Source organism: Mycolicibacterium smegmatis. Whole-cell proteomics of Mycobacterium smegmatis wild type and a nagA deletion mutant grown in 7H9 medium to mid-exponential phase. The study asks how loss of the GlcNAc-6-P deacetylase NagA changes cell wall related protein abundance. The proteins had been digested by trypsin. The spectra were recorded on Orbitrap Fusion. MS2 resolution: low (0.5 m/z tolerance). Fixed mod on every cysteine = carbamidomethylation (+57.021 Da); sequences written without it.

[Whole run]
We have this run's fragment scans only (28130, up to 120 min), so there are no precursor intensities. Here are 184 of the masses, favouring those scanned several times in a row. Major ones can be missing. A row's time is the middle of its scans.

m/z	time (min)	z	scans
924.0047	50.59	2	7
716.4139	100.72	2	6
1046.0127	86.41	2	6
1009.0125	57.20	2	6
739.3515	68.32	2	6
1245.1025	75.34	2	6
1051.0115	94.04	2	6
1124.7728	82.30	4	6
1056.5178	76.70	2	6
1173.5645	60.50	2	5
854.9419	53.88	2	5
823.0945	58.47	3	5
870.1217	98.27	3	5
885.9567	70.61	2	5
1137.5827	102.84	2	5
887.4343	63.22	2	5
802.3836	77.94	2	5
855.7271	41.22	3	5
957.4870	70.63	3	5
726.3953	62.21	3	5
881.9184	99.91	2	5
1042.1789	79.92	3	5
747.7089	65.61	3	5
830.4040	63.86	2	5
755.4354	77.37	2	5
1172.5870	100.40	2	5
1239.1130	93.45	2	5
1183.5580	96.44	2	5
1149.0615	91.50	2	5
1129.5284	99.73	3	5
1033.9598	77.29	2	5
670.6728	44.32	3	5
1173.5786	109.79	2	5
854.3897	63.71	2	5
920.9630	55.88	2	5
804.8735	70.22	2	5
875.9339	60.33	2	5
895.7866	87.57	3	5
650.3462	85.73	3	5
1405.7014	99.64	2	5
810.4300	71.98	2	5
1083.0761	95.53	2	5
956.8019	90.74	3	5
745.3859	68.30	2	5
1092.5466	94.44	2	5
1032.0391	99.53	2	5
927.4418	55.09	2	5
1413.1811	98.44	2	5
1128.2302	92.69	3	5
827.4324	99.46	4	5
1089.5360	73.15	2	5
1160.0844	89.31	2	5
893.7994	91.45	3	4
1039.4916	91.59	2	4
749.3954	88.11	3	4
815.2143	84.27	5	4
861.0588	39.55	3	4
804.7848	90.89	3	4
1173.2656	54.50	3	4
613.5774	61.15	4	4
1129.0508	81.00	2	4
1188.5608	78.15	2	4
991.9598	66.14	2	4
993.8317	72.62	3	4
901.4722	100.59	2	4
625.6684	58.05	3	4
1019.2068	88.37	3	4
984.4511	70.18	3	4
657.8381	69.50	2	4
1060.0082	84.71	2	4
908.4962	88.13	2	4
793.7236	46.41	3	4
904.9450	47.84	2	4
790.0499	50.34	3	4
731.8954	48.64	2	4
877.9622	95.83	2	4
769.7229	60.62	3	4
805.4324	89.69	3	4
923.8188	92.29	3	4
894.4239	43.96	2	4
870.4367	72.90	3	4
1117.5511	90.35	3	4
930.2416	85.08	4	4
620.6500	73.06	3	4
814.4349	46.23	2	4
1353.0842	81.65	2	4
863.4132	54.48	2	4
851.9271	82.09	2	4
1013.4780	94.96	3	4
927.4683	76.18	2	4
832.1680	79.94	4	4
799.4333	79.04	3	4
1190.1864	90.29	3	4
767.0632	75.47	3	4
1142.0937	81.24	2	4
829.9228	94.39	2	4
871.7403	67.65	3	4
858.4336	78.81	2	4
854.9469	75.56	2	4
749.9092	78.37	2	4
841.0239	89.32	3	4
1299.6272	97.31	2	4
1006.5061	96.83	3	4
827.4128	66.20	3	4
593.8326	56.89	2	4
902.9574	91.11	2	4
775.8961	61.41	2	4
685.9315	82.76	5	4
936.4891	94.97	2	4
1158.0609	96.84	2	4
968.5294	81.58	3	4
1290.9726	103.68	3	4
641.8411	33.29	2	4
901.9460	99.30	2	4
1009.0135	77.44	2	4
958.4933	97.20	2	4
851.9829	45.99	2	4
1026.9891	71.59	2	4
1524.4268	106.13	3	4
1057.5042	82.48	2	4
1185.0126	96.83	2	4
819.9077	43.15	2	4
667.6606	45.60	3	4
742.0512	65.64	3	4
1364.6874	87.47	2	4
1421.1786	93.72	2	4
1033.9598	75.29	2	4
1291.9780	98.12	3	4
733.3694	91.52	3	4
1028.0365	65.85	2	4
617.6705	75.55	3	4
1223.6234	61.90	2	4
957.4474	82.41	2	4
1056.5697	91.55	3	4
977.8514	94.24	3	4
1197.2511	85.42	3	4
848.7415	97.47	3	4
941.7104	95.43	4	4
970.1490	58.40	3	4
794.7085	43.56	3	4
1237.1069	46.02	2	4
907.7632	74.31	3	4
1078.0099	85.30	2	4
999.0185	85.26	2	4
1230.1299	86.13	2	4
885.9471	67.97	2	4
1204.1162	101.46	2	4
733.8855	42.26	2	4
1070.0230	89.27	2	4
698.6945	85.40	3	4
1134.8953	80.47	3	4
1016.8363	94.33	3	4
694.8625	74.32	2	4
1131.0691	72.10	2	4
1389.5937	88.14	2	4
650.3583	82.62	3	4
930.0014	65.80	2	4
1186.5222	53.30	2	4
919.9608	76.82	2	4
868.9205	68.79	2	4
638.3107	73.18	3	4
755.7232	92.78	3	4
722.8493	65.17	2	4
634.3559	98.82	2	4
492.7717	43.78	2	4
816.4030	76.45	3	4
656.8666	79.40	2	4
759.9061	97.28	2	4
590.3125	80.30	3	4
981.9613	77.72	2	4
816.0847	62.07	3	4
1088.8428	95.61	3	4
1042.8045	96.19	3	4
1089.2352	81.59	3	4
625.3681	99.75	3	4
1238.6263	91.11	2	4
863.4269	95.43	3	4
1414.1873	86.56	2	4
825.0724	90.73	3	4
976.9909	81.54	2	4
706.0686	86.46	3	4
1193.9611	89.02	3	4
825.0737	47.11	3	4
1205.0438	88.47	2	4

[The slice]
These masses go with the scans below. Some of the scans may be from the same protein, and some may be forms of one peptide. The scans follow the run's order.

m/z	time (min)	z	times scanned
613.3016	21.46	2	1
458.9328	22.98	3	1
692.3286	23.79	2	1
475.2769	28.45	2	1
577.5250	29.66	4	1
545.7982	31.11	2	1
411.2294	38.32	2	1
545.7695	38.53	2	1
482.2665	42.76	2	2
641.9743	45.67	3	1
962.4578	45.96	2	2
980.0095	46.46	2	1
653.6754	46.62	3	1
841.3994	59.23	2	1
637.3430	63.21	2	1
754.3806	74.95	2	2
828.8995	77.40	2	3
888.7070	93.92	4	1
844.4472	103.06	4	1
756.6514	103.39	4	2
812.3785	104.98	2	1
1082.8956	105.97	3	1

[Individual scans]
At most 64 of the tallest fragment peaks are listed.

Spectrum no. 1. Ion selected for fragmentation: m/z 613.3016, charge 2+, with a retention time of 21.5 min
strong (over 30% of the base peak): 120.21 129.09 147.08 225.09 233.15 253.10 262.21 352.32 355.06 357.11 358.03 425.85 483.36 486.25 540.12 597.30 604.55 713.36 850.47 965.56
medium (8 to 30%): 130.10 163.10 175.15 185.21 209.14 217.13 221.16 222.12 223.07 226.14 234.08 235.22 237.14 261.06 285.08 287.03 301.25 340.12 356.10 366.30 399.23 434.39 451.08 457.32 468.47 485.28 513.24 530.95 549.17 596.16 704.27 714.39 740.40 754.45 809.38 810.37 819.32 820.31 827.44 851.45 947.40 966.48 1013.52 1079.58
Hits:
1. FLDHVQSHDK, probability 99%
Identified fragments: 233.15 a2, 425.85 y7++, 713.36 y6, 965.56 y8, 483.36 y8++, 262.21 y2, 147.08 y1, 486.25 y4, 357.11 y6++, 129.09 y1-H2O, 604.55 precursor-H2O++, 850.47 y7, 485.28 a4, 399.23 y3, 966.48 y8 M+1, 261.06 b2, 513.24 b4, 740.40 b6, 827.44 b7, 714.39 y6 M+1, 1079.58 b9, 809.38 b7-H2O, 947.40 b8-NH3 or y8-H2O, 851.45 y7 M+1

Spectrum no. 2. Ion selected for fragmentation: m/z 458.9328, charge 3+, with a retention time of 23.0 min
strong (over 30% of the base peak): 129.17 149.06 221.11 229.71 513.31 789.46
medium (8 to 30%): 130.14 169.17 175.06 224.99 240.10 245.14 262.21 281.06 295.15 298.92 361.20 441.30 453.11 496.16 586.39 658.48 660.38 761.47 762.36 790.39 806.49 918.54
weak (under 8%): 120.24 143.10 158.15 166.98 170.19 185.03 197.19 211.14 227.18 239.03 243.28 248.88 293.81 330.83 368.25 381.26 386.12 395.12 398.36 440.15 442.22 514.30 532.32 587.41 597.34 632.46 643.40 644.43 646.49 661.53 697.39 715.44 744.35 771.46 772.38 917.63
Hits:
1. KRLDFEKPVSR, probability 99%
Identified fragments: 229.71 y4++, 513.31 b4, 789.46 b6, 221.11 b5+++, 441.30 y4-NH3, 175.06 y1, 361.20 y3, 790.39 b6 M+1, 453.11 precursor-H2O+++, 262.21 y2, 660.38 b5, 245.14 y2-NH3, 586.39 y5, 398.36 b3, 442.22 y4-NH3 M+1, 381.26 b3-NH3, 330.83 b5++, 514.30 b4 M+1, 772.38 b6-NH3, 771.46 b6-H2O, 293.81 y5++, 643.40 b5-NH3, 917.63 b7, 715.44 y6, 143.10 b2++, 697.39 y6-H2O, 587.41 y5 M+1, 661.53 b5 M+1

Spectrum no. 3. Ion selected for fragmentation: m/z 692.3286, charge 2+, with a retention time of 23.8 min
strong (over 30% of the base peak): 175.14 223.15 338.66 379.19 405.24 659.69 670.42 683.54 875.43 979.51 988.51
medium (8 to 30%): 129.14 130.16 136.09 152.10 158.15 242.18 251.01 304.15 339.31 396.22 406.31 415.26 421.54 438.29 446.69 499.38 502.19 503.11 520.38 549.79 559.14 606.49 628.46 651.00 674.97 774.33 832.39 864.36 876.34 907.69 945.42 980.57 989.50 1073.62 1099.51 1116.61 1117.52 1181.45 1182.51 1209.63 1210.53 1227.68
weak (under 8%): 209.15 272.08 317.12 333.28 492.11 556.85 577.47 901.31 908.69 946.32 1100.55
Hits:
1. SYQLTDRDTER, probability 99%
Identified fragments: 175.14 y1, 223.15 a2, 338.66 y5++, 405.24 y3, 683.54 precursor-H2O++, 979.51 b8, 875.43 y7-NH3, 988.51 y8-NH3, 379.19 b3, 1209.63 b10, 251.01 b2, 520.38 y4, 864.36 b7, 774.33 y6-NH3, 980.57 b8 M+1, 136.09 imm Y, 406.31 y3 M+1, 1210.53 b10 M+1, 502.19 y4-H2O, 304.15 y2, 876.34 y7-NH3 M+1, 989.50 y8-NH3 M+1, 396.22 y6++, 158.15 y1-NH3, 446.69 y7++, 492.11 b4

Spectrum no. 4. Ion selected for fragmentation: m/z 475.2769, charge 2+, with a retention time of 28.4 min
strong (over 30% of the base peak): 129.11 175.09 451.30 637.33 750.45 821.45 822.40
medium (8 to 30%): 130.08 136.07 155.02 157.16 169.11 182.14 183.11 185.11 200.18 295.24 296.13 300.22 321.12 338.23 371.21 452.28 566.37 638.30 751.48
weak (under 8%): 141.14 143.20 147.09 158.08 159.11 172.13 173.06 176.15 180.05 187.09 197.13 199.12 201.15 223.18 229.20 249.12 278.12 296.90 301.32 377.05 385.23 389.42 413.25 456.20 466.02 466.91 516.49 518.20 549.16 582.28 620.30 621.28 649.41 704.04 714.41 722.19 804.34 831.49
Hits:
1. KALADIYR, probability 99%
Identified fragments: 821.45 y7, 750.45 y6, 637.33 y5, 451.30 y3, 175.09 y1, 822.40 y7 M+1, 751.48 y6 M+1, 566.37 y4, 136.07 imm Y, 183.11 b2-NH3, 321.12 y2-NH3, 338.23 y2, 295.24 b3-H2O, 638.30 y5 M+1, 157.16 y1-H2O, 200.18 b2, 182.14 b2-H2O, 452.28 y3 M+1, 620.30 y5-NH3, 172.13 a2

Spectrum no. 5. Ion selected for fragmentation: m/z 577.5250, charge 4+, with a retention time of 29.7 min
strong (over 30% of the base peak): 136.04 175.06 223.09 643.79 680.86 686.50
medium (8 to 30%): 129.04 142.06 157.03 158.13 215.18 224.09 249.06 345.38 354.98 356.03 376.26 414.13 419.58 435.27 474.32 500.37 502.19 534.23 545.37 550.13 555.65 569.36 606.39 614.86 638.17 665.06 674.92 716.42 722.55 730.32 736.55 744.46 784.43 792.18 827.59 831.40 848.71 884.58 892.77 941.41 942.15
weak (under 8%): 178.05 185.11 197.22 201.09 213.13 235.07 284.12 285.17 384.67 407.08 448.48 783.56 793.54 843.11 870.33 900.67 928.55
Hits:
1. SYQLTDRDTEREHMAEAVR, probability 99%
Identified fragments: 223.09 a2, 686.50 y17+++, 175.06 y1, 643.79 y16+++, 136.04 imm Y, 545.37 y5, 534.23 y13+++, 665.06 y11++, 345.38 y3, 474.32 y4, 550.13 y9++, 722.55 y12++, 158.13 y1-NH3

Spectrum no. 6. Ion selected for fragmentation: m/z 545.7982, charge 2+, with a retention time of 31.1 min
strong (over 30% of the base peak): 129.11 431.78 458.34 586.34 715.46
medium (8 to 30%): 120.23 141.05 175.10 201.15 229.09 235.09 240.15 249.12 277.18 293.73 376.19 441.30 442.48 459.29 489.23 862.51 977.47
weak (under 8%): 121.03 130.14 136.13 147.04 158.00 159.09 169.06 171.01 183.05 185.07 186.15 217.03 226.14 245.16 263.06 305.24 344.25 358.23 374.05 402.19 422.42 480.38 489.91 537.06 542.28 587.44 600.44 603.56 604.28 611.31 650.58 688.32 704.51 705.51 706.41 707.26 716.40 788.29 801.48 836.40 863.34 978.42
Relative to scan 2, this peptide measures about 284.19 Da lighter. Shared peaks include scan 2's y1, y5, y5++ and y6. Moved by the same mass: that scan's b4 to 229.09 (b2 here), b5 to 376.19 (b3 here).
Hits:
1. LDFEKPVSR, probability 99%
Identified fragments: 458.34 y4, 586.34 y5, 431.78 y7++, 715.46 y6, 862.51 y7, 489.23 y8++, 120.23 imm F, 229.09 b2, 201.15 a2, 459.29 y4 M+1, 175.10 y1, 293.73 y5++, 977.47 y8, 441.30 y4-NH3, 376.19 b3, 716.40 y6 M+1, 587.44 y5 M+1, 344.25 y3-NH3, 978.42 y8 M+1, 245.16 y2-NH3, 863.34 y7 M+1, 801.48 a7, 158.00 y1-NH3

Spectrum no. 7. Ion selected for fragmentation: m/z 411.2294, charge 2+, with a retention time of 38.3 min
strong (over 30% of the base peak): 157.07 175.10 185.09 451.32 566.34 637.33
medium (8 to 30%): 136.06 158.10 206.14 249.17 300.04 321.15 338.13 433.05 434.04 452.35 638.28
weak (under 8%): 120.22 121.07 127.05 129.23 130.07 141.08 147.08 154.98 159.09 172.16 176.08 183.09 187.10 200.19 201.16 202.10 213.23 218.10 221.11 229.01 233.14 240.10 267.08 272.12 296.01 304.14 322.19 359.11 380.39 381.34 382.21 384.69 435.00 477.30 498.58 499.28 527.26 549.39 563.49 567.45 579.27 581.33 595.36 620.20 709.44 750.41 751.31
Compared with scan 4, the neutral mass is about 128.10 Da lighter. The peaks in common include scan 4's y1, y2, y3, y4, y5 and y6.
Hits:
1. ALADIYR, probability 99%
Identified fragments: 157.07 a2 or y1-H2O, 637.33 y5, 451.32 y3, 185.09 b2, 175.10 y1, 566.34 y4, 321.15 y2-NH3, 638.28 y5 M+1, 136.06 imm Y, 452.35 y3 M+1, 338.13 y2, 750.41 y6, 567.45 y4 M+1, 751.31 y6 M+1

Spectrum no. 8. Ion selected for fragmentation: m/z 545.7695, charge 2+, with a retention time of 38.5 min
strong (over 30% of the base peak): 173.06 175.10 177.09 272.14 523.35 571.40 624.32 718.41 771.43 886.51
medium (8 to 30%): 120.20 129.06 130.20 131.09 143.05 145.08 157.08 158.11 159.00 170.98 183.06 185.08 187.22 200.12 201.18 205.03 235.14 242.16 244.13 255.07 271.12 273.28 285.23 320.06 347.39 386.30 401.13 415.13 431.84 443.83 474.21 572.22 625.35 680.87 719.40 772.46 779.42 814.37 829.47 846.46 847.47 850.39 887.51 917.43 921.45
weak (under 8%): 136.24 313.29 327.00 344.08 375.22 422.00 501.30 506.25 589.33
Hits:
1. GFDFTGYKR, probability 99%
Identified fragments: 177.09 a2, 886.51 y7, 624.32 y5, 523.35 y4, 175.10 y1, 771.43 y6, 205.03 b2, 320.06 b3, 772.46 y6 M+1, 625.35 y5 M+1, 386.30 y6++, 285.23 y2-H2O, 887.51 y7 M+1, 120.20 imm F, 443.83 y7++, 157.08 y1-H2O, 506.25 y4-NH3, 136.24 imm Y

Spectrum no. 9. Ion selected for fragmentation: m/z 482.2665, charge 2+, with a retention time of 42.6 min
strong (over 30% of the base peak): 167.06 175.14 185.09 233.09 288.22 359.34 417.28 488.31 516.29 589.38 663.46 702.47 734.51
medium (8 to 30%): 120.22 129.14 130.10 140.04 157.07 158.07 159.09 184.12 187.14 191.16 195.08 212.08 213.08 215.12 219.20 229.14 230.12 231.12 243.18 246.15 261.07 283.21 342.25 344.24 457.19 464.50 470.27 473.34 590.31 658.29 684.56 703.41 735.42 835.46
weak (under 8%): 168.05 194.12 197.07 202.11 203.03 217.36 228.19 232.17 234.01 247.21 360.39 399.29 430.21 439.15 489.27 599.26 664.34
Hits:
1. QTAFVELR, probability 99%
Identified fragments: 734.51 y6, 516.29 y4, 175.14 y1, 288.22 y2, 663.46 y5, 417.28 y3, 473.34 precursor-H2O++, 120.22 imm F, 158.07 y1-NH3, 835.46 y7, 212.08 b2-H2O, 735.42 y6 M+1, 283.21 b3-H2O, 658.29 b6-H2O, 157.07 y1-H2O, 230.12 b2, 664.34 y5 M+1, 430.21 b4-H2O, 202.11 a2, 399.29 y3-H2O

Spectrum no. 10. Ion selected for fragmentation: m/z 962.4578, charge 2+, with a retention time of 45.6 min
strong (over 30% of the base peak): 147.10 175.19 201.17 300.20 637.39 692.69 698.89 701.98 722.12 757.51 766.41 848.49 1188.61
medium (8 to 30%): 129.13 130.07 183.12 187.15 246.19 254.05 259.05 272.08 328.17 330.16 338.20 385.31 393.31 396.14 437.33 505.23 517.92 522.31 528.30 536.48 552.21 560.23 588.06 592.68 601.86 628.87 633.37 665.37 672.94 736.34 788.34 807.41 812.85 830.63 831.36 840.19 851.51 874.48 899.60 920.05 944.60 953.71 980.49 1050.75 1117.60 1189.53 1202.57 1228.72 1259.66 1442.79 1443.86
Hits:
1. EAVLDHAAHEEAEEFVK, probability 99%
Identified fragments: 766.41 b14++, 701.98 b13++, 637.39 a6 or b12++, 698.89 y12++, 1188.61 y10, 147.10 y1, 300.20 b3, 201.17 b2, 953.71 precursor-H2O++, 601.86 b11++, 246.19 y2, 522.31 y4, 393.31 y3, 1259.66 y11, 129.13 y1-H2O, 665.37 b6, 807.41 b8, 1117.60 y9, 851.51 y7, 812.85 y14++, 944.60 b9, 736.34 b7, 1202.57 b11, 980.49 y8, 633.37 y5-H2O, 385.31 a4, 183.12 b2-H2O, 1189.53 y10 M+1, 505.23 y4-NH3, 528.30 b5

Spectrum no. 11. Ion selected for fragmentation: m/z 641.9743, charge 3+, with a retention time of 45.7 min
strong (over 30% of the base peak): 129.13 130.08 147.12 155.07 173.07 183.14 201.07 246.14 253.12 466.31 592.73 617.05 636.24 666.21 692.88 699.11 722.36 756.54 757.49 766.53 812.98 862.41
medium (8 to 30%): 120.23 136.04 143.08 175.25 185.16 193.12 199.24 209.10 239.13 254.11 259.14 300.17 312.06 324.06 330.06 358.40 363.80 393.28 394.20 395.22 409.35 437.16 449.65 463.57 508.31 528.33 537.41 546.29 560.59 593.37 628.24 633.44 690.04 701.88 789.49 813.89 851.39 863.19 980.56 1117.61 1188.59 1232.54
Same neutral mass as scan 10, at another charge and at about the same time. Shared peaks include scan 10's y2, y3, y7, y8, y9, y10, y12++ and y14++.
Hits:
1. EAVLDHAAHEEAEEFVK, probability 99%
Identified fragments: 201.07 b2, 147.12 y1, 173.07 a2, 812.98 y14++, 129.13 y1-H2O, 699.11 y12++, 756.54 y13++, 692.88 b13-H2O++, 246.14 y2, 466.31 y12+++, 183.14 b2-H2O, 636.24 precursor-H2O+++, 766.53 b14++, 862.41 y15++, 722.36 y6, 560.59 b15+++, 690.04 y12-H2O++, 851.39 y7, 628.24 b12-H2O++, 300.17 b3, 120.23 imm F, 537.41 b10++, 701.88 b13++, 980.56 y8, 1117.61 y9, 1188.59 y10, 393.28 y3, 528.33 b5, 395.22 b4-H2O or b8-H2O++

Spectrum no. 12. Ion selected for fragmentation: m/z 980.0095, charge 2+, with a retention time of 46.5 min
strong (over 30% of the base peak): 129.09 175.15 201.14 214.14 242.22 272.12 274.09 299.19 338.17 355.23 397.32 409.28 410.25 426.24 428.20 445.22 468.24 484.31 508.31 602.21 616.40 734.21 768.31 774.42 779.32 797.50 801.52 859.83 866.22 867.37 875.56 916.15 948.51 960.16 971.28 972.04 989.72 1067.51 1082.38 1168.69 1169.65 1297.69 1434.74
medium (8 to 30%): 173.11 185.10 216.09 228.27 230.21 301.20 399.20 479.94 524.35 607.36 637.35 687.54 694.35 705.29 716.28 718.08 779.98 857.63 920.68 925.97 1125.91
Hits:
1. QLLAVHETAEEMVVHPR, probability 99%
Identified fragments: 971.28 precursor-H2O++, 409.28 y3, 1168.69 y10, 175.15 y1, 1297.69 y11, 272.12 y2, 242.22 b2, 355.23 b3, 916.15 y16++, 508.31 y4, 1169.65 y10 M+1, 214.14 a2, 1434.74 y12, 1067.51 y9, 774.42 b7-NH3, 426.24 b4, 718.08 y12++, 607.36 y5

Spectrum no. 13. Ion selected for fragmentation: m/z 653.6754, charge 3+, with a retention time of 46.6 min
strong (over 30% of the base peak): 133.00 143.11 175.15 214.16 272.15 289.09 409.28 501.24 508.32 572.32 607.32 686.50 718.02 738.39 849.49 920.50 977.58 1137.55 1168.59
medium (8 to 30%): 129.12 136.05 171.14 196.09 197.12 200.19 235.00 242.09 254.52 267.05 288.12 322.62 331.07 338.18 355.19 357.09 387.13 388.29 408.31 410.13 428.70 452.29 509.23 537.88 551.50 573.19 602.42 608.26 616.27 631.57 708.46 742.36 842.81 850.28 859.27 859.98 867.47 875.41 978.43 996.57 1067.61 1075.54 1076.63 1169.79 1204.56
Same neutral mass as scan 12, at another charge and at about the same time. Recurring here: scan 12's y1, y2, y3, y4, y5, y9, y10 and y12++.
Hits:
1. QLLAVHETAEEMVVHPR, probability 99%
Identified fragments: 849.49 y7-H2O, 508.32 y4, 409.28 y3, 272.15 y2, 738.39 y6, 718.02 y12++, 175.15 y1, 214.16 a2, 607.32 y5, 1168.59 y10, 602.42 b11-H2O++, 1067.61 y9, 867.47 y7, 355.19 b3, 338.18 b3-NH3, 242.09 b2, 509.23 y4 M+1, 537.88 b10-H2O++, 996.57 y8, 1204.56 b11-NH3, 408.31 b4-H2O, 410.13 y3 M+1, 1075.54 b10-NH3

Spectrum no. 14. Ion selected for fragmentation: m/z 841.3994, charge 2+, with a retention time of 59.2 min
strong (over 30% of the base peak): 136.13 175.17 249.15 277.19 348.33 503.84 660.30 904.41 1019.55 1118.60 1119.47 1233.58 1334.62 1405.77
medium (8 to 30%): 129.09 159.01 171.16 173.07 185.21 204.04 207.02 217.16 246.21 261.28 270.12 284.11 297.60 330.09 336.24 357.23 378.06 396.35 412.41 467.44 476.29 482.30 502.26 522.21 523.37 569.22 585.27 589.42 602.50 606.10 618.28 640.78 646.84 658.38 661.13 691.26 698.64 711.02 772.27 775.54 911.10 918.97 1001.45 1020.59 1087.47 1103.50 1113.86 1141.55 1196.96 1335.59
Hits:
1. IYATDVDEDALTEAR, probability 99%
Identified fragments: 249.15 a2, 1019.55 y9, 277.19 b2, 136.13 imm Y, 1118.60 y10, 904.41 y8, 660.30 y6, 175.17 y1, 1334.62 y12, 1233.58 y11, 1119.47 y10 M+1, 1405.77 y13, 348.33 b3, 246.21 y2, 1020.59 y9 M+1, 589.42 y5, 1335.59 y12 M+1, 775.54 y7, 476.29 y4, 661.13 y6 M+1, 357.23 y3-H2O

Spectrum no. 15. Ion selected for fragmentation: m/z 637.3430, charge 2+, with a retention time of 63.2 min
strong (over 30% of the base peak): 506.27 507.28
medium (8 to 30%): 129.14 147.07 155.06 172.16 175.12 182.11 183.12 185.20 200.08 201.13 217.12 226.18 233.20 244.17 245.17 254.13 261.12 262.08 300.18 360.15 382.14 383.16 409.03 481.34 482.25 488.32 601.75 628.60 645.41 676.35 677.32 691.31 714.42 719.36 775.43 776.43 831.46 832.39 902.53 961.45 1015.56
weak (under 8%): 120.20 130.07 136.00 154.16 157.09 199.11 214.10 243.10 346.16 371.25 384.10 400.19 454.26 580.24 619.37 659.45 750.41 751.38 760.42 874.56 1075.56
Hits:
1. QAAEVVGIPFDK, probability 99%
Identified fragments: 506.27 y4, 507.28 y4 M+1, 383.16 b4-NH3, 676.35 y6, 262.08 y2, 775.43 y7, 628.60 precursor-H2O++, 200.08 b2, 254.13 b3-NH3, 147.07 y1, 172.16 a2, 382.14 b4-H2O, 129.14 y1-H2O, 182.11 b2-H2O, 677.32 y6 M+1, 874.56 y8, 384.10 b4-NH3 M+1, 243.10 a3, 580.24 b6-H2O, 751.38 b8-NH3, 400.19 b4, 750.41 b8-H2O, 659.45 y6-NH3, 619.37 y5, 120.20 imm F

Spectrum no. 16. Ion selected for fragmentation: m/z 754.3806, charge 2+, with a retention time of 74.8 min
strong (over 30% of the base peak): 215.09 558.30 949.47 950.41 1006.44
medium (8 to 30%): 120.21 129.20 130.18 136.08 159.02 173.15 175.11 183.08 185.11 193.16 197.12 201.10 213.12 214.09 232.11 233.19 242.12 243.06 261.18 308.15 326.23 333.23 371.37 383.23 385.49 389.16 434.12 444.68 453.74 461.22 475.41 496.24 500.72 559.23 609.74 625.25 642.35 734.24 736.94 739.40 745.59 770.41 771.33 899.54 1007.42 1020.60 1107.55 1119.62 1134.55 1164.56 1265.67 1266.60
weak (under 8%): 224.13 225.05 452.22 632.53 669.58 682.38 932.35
Hits:
1. ELTGSAPLGWYTGR, probability 99%
Identified fragments: 949.47 y8, 950.41 y8 M+1, 215.09 a2, 559.23 b6, 1265.67 y12, 496.24 y4, 214.09 y2-H2O, 1020.60 y9, 1164.56 y11, 175.11 y1, 745.59 precursor-H2O++, 159.02 imm W, 475.41 y8++, 136.08 imm Y, 232.11 y2, 739.40 y6, 326.23 b3-H2O, 1107.55 y10, 383.23 b4-H2O, 333.23 y3, 225.05 b2-H2O, 682.38 y5, 932.35 y8-NH3

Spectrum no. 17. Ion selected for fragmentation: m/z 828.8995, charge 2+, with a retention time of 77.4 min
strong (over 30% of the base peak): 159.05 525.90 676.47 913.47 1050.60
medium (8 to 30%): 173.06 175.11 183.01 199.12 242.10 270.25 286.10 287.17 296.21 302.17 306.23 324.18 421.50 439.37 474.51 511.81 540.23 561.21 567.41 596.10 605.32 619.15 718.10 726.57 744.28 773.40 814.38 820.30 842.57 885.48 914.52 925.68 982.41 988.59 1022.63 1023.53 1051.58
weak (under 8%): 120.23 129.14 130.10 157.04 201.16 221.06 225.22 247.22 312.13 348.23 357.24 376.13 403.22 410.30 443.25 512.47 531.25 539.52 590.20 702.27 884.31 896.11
Hits:
1. RLPAEQFAHWDTW, probability 99%
Identified fragments: 676.47 b11++, 913.47 b8, 525.90 b9++, 159.05 imm W, 1050.60 b9, 1051.58 b9 M+1, 914.52 b8 M+1, 1022.63 a9, 842.57 b7, 270.25 b2, 744.28 y5, 306.23 y2, 567.41 b5, 129.14 a1, 403.22 y3-H2O, 539.52 a5, 120.23 imm F, 410.30 a4, 348.23 b6++

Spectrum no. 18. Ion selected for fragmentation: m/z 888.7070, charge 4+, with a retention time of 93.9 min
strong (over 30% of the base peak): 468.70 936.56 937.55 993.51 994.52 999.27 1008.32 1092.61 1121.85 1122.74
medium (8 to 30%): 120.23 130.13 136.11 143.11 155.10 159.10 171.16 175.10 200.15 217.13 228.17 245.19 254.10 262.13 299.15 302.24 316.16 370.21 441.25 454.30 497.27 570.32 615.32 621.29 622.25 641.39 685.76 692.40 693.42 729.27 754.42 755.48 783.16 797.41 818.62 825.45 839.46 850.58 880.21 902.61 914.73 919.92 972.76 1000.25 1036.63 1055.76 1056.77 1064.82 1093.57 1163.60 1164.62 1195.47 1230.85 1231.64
Hits:
1. AVQAAEAIAPTRPHAGVESASLNFAVGPFASMLDR, probability 99%
Identified fragments: 993.51 y9, 1121.85 b23++, 936.56 y8, 994.52 y9 M+1, 1008.32 b21++, 1092.61 y10, 999.27 b21-H2O++, 937.55 y8 M+1, 468.70 y8++, 175.10 y1, 120.23 imm F, 692.40 y6, 1093.57 y10 M+1, 1055.76 b22-H2O++ or y31-H2O+++, 143.11 a2, 1195.47 b24++, 621.29 y5, 299.15 b3, 370.21 b4, 839.46 y7, 1064.82 b22++, 171.16 b2, 1163.60 y11, 1230.85 b25++, 570.32 b6, 641.39 b7, 1164.62 y11 M+1, 693.42 y6 M+1, 754.42 b8, 441.25 b5, 797.41 b24+++ or a9, 622.25 y5 M+1, 497.27 y9++, 825.45 b9

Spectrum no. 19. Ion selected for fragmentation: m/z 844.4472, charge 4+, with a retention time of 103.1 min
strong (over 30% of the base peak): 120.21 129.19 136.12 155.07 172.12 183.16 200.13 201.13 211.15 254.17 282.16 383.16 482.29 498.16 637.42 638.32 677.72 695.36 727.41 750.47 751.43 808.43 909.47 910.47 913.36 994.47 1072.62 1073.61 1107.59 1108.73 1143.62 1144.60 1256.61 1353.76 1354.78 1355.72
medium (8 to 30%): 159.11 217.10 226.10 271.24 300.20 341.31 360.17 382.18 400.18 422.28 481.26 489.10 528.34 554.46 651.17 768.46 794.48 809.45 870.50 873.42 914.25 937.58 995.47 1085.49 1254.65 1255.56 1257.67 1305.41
Hits:
1. QAAEVVGIPFDKYSQAGLFPIAYTIGTDFKK, probability 99%
Identified fragments: 1353.76 y12, 1143.62 y10, 383.16 b4-NH3, 1354.78 y12 M+1, 695.36 y6, 909.47 y8, 1072.62 y9, 200.13 b2, 638.32 y5, 1256.61 y11, 172.12 a2, 808.43 y7, 136.12 imm Y, 1073.61 y9 M+1, 1144.60 y10 M+1, 120.21 imm F, 382.18 b4-H2O, 481.26 b5-H2O, 400.18 b4, 422.28 y3, 1257.67 y11 M+1, 809.45 y7 M+1, 768.46 b8, 271.24 b3

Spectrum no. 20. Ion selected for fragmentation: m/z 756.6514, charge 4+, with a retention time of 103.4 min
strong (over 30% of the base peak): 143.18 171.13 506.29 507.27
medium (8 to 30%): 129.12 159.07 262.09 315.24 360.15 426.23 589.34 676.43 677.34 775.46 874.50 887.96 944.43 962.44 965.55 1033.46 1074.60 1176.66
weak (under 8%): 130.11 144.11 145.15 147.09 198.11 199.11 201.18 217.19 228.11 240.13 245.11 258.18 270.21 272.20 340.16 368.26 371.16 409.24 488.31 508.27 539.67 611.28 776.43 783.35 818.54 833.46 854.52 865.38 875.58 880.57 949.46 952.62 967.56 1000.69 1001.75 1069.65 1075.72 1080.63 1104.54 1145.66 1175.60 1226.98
Against scan 15, this peptide measures about 1749.91 Da heavier. The peaks in common include that scan's y1, y2, y4, y6, y7 and y8.
Hits:
1. GLGSAWTTLHLLGEGEKQAAEVVGIPFDK, probability 99%
Identified fragments: 506.29 y4, 143.18 a2, 171.13 b2, 507.27 y4 M+1, 676.43 y6, 159.07 imm W, 262.09 y2, 775.46 y7, 129.12 y1-H2O, 677.34 y6 M+1, 874.50 y8, 944.43 y18++, 1074.60 y10, 315.24 b4, 228.11 b3, 488.31 y4-H2O, 1000.69 y19++, 409.24 y3, 368.26 b5-H2O, 147.09 y1, 1145.66 y11, 245.11 y2-NH3, 776.43 y7 M+1, 875.58 y8 M+1

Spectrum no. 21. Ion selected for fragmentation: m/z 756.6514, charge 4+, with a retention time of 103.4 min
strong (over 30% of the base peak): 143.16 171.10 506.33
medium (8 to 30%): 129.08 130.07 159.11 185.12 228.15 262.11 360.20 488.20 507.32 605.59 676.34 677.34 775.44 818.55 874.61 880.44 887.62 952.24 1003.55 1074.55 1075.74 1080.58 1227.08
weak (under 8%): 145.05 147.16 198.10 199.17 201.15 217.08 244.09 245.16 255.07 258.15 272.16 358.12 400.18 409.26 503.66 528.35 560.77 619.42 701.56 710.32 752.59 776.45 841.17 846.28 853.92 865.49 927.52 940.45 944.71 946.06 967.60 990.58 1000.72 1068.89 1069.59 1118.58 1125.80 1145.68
The same precursor as scan 20 and at about the same time. Shared peaks include that scan's y3, y4, y6, y7, y8, y10, y11 and y19++.
Hits:
1. GLGSAWTTLHLLGEGEKQAAEVVGIPFDK, probability 99%
Identified fragments: 506.33 y4, 143.16 a2, 171.10 b2, 676.34 y6, 159.11 imm W, 507.32 y4 M+1, 775.44 y7, 262.11 y2, 129.08 y1-H2O, 1227.08 y23++, 1074.55 y10, 677.34 y6 M+1, 488.20 y4-H2O, 1003.55 y9, 874.61 y8, 880.44 y24+++, 887.62 y17++, 228.15 b3, 619.42 y5, 776.45 y7 M+1, 244.09 y2-H2O, 1145.68 y11, 147.16 y1, 409.26 y3, 701.56 y13++, 1125.80 y21++, 1000.72 y19++

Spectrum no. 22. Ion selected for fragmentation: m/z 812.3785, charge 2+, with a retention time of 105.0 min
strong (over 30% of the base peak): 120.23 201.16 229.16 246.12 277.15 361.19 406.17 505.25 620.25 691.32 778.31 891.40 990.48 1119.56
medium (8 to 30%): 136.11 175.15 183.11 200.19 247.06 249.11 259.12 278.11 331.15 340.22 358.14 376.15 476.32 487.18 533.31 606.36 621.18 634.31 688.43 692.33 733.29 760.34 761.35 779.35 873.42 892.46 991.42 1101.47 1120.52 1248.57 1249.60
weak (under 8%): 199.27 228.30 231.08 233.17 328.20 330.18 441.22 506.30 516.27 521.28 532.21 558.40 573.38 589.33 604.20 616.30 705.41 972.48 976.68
Hits:
1. DLFEEVLSASGDDAR, probability 99%
Identified fragments: 778.31 y8, 891.40 y9, 246.12 y2, 620.25 y6, 201.16 a2, 229.16 b2, 990.48 y10, 691.32 y7, 505.25 b4, 1119.56 y11, 120.23 imm F, 361.19 y3, 376.15 b3, 892.46 y9 M+1, 1248.57 y12, 533.31 y5, 779.35 y8 M+1, 634.31 b5, 175.15 y1, 733.29 b6, 358.14 b3-H2O, 991.42 y10 M+1, 621.18 y6 M+1, 487.18 b4-H2O, 1101.47 y11-H2O, 873.42 y9-H2O, 606.36 a5, 1249.60 y12 M+1, 1120.52 y11 M+1, 760.34 y8-H2O, 476.32 y4, 692.33 y7 M+1, 616.30 b5-H2O, 228.30 y2-H2O, 516.27 y5-NH3, 972.48 y10-H2O, 705.41 a6, 506.30 b4 M+1

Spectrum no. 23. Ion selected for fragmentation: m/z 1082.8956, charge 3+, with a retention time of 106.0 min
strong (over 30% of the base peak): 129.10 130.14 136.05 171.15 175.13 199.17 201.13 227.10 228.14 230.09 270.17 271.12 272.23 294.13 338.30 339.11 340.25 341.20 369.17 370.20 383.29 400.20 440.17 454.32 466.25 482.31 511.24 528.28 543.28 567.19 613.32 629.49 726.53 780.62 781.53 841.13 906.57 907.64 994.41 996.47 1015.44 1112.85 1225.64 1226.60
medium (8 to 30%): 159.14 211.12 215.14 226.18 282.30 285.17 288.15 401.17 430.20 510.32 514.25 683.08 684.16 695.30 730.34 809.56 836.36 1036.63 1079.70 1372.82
Relative to scan 19, this peptide measures about 128.09 Da lighter. Recurring here: scan 19's b4. Moved by the same mass: scan 19's y3 to 294.13 (y2 here), y5 to 510.32 (y4 here), y6 to 567.19 (y5 here), y10 to 1015.44 (y9 here), y12 to 1225.64 (y11 here).
Hits:
1. QAAEVVGIPFDKYSQAGLFPIAYTIGTDFK, probability 90%
Identified fragments: 1225.64 y11, 294.13 y2, 996.47 y18++, 1015.44 y9, 129.10 y1-H2O, 1226.60 y11 M+1, 136.05 imm Y, 400.20 b4, 567.19 y5, 510.32 y4, 1372.82 y12

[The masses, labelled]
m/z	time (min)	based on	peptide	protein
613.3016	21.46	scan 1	FLDHVQSHDK	Polysaccharide deacetylase family protein (A0R473)
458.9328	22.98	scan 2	KRLDFEKPVSR	Nitroreductase (I7G631)
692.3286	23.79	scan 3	SYQLTDRDTER	Polysaccharide deacetylase family protein (A0R473)
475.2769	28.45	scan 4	KALADIYR	Nitroreductase (I7G631)
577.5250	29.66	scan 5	SYQLTDRDTEREHMAEAVR	Polysaccharide deacetylase family protein (A0R473)
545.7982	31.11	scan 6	LDFEKPVSR	Nitroreductase (I7G631)
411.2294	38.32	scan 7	ALADIYR	Nitroreductase (I7G631)
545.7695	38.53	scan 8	GFDFTGYKR	protein-glutamate O-methyltransferase (I7GED7)
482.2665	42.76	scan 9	QTAFVELR	Hemerythrin HHE cation binding region (A0QV17)
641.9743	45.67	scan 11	EAVLDHAAHEEAEEFVK	Hemerythrin HHE cation binding region (A0QV17)
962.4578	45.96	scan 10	EAVLDHAAHEEAEEFVK	Hemerythrin HHE cation binding region (A0QV17)
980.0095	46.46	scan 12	QLLAVHETAEEMVVHPR	Hemerythrin HHE cation binding region (A0QV17)
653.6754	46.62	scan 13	QLLAVHETAEEMVVHPR	Hemerythrin HHE cation binding region (A0QV17)
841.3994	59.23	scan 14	IYATDVDEDALTEAR	protein-glutamate O-methyltransferase (I7GED7)
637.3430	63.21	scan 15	QAAEVVGIPFDK	Nitroreductase (I7G631)
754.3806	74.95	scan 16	ELTGSAPLGWYTGR	Polysaccharide deacetylase family protein (A0R473)
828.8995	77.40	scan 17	RLPAEQFAHWDTW	Nitroreductase (I7G631)
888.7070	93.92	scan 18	AVQAAEAIAPTRPHAGVESASLNFAVGPFASMLDR	Hemerythrin HHE cation binding region (A0QV17)
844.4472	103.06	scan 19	QAAEVVGIPFDKYSQAGLFPIAYTIGTDFKK	Nitroreductase (I7G631)
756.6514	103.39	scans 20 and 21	GLGSAWTTLHLLGEGEKQAAEVVGIPFDK	Nitroreductase (I7G631)
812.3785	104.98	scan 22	DLFEEVLSASGDDAR	Hemerythrin HHE cation binding region (A0QV17)
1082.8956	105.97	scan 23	QAAEVVGIPFDKYSQAGLFPIAYTIGTDFK	Nitroreductase (I7G631)

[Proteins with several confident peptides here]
- Scans 1, 3, 5 and 16: 4 peptides of Polysaccharide deacetylase family protein (MSMEG_5728, A0R473). These scans cover residues 129-147, 151-164 and 271-280 of its 299 residues.
- Scans 2, 4, 6, 7, 15, 17, 19, 20, 21 and 23: 9 peptides of Nitroreductase (MSMEI_1596, I7G631). These scans cover residues 19-29, 63-70, 151-198 and 201-213 of its 213 residues.
- Scans 8 and 14: 2 peptides of protein-glutamate O-methyltransferase (MSMEI_5400, I7GED7). These scans cover residues 57-65 and 175-189 of its 653 residues.
- Scans 9, 10, 11, 12, 13, 18 and 22: 5 peptides of Hemerythrin HHE cation binding region (MSMEG_2415, A0QV17). These scans cover residues 29-68, 116-132 and 148-182 of its 192 residues.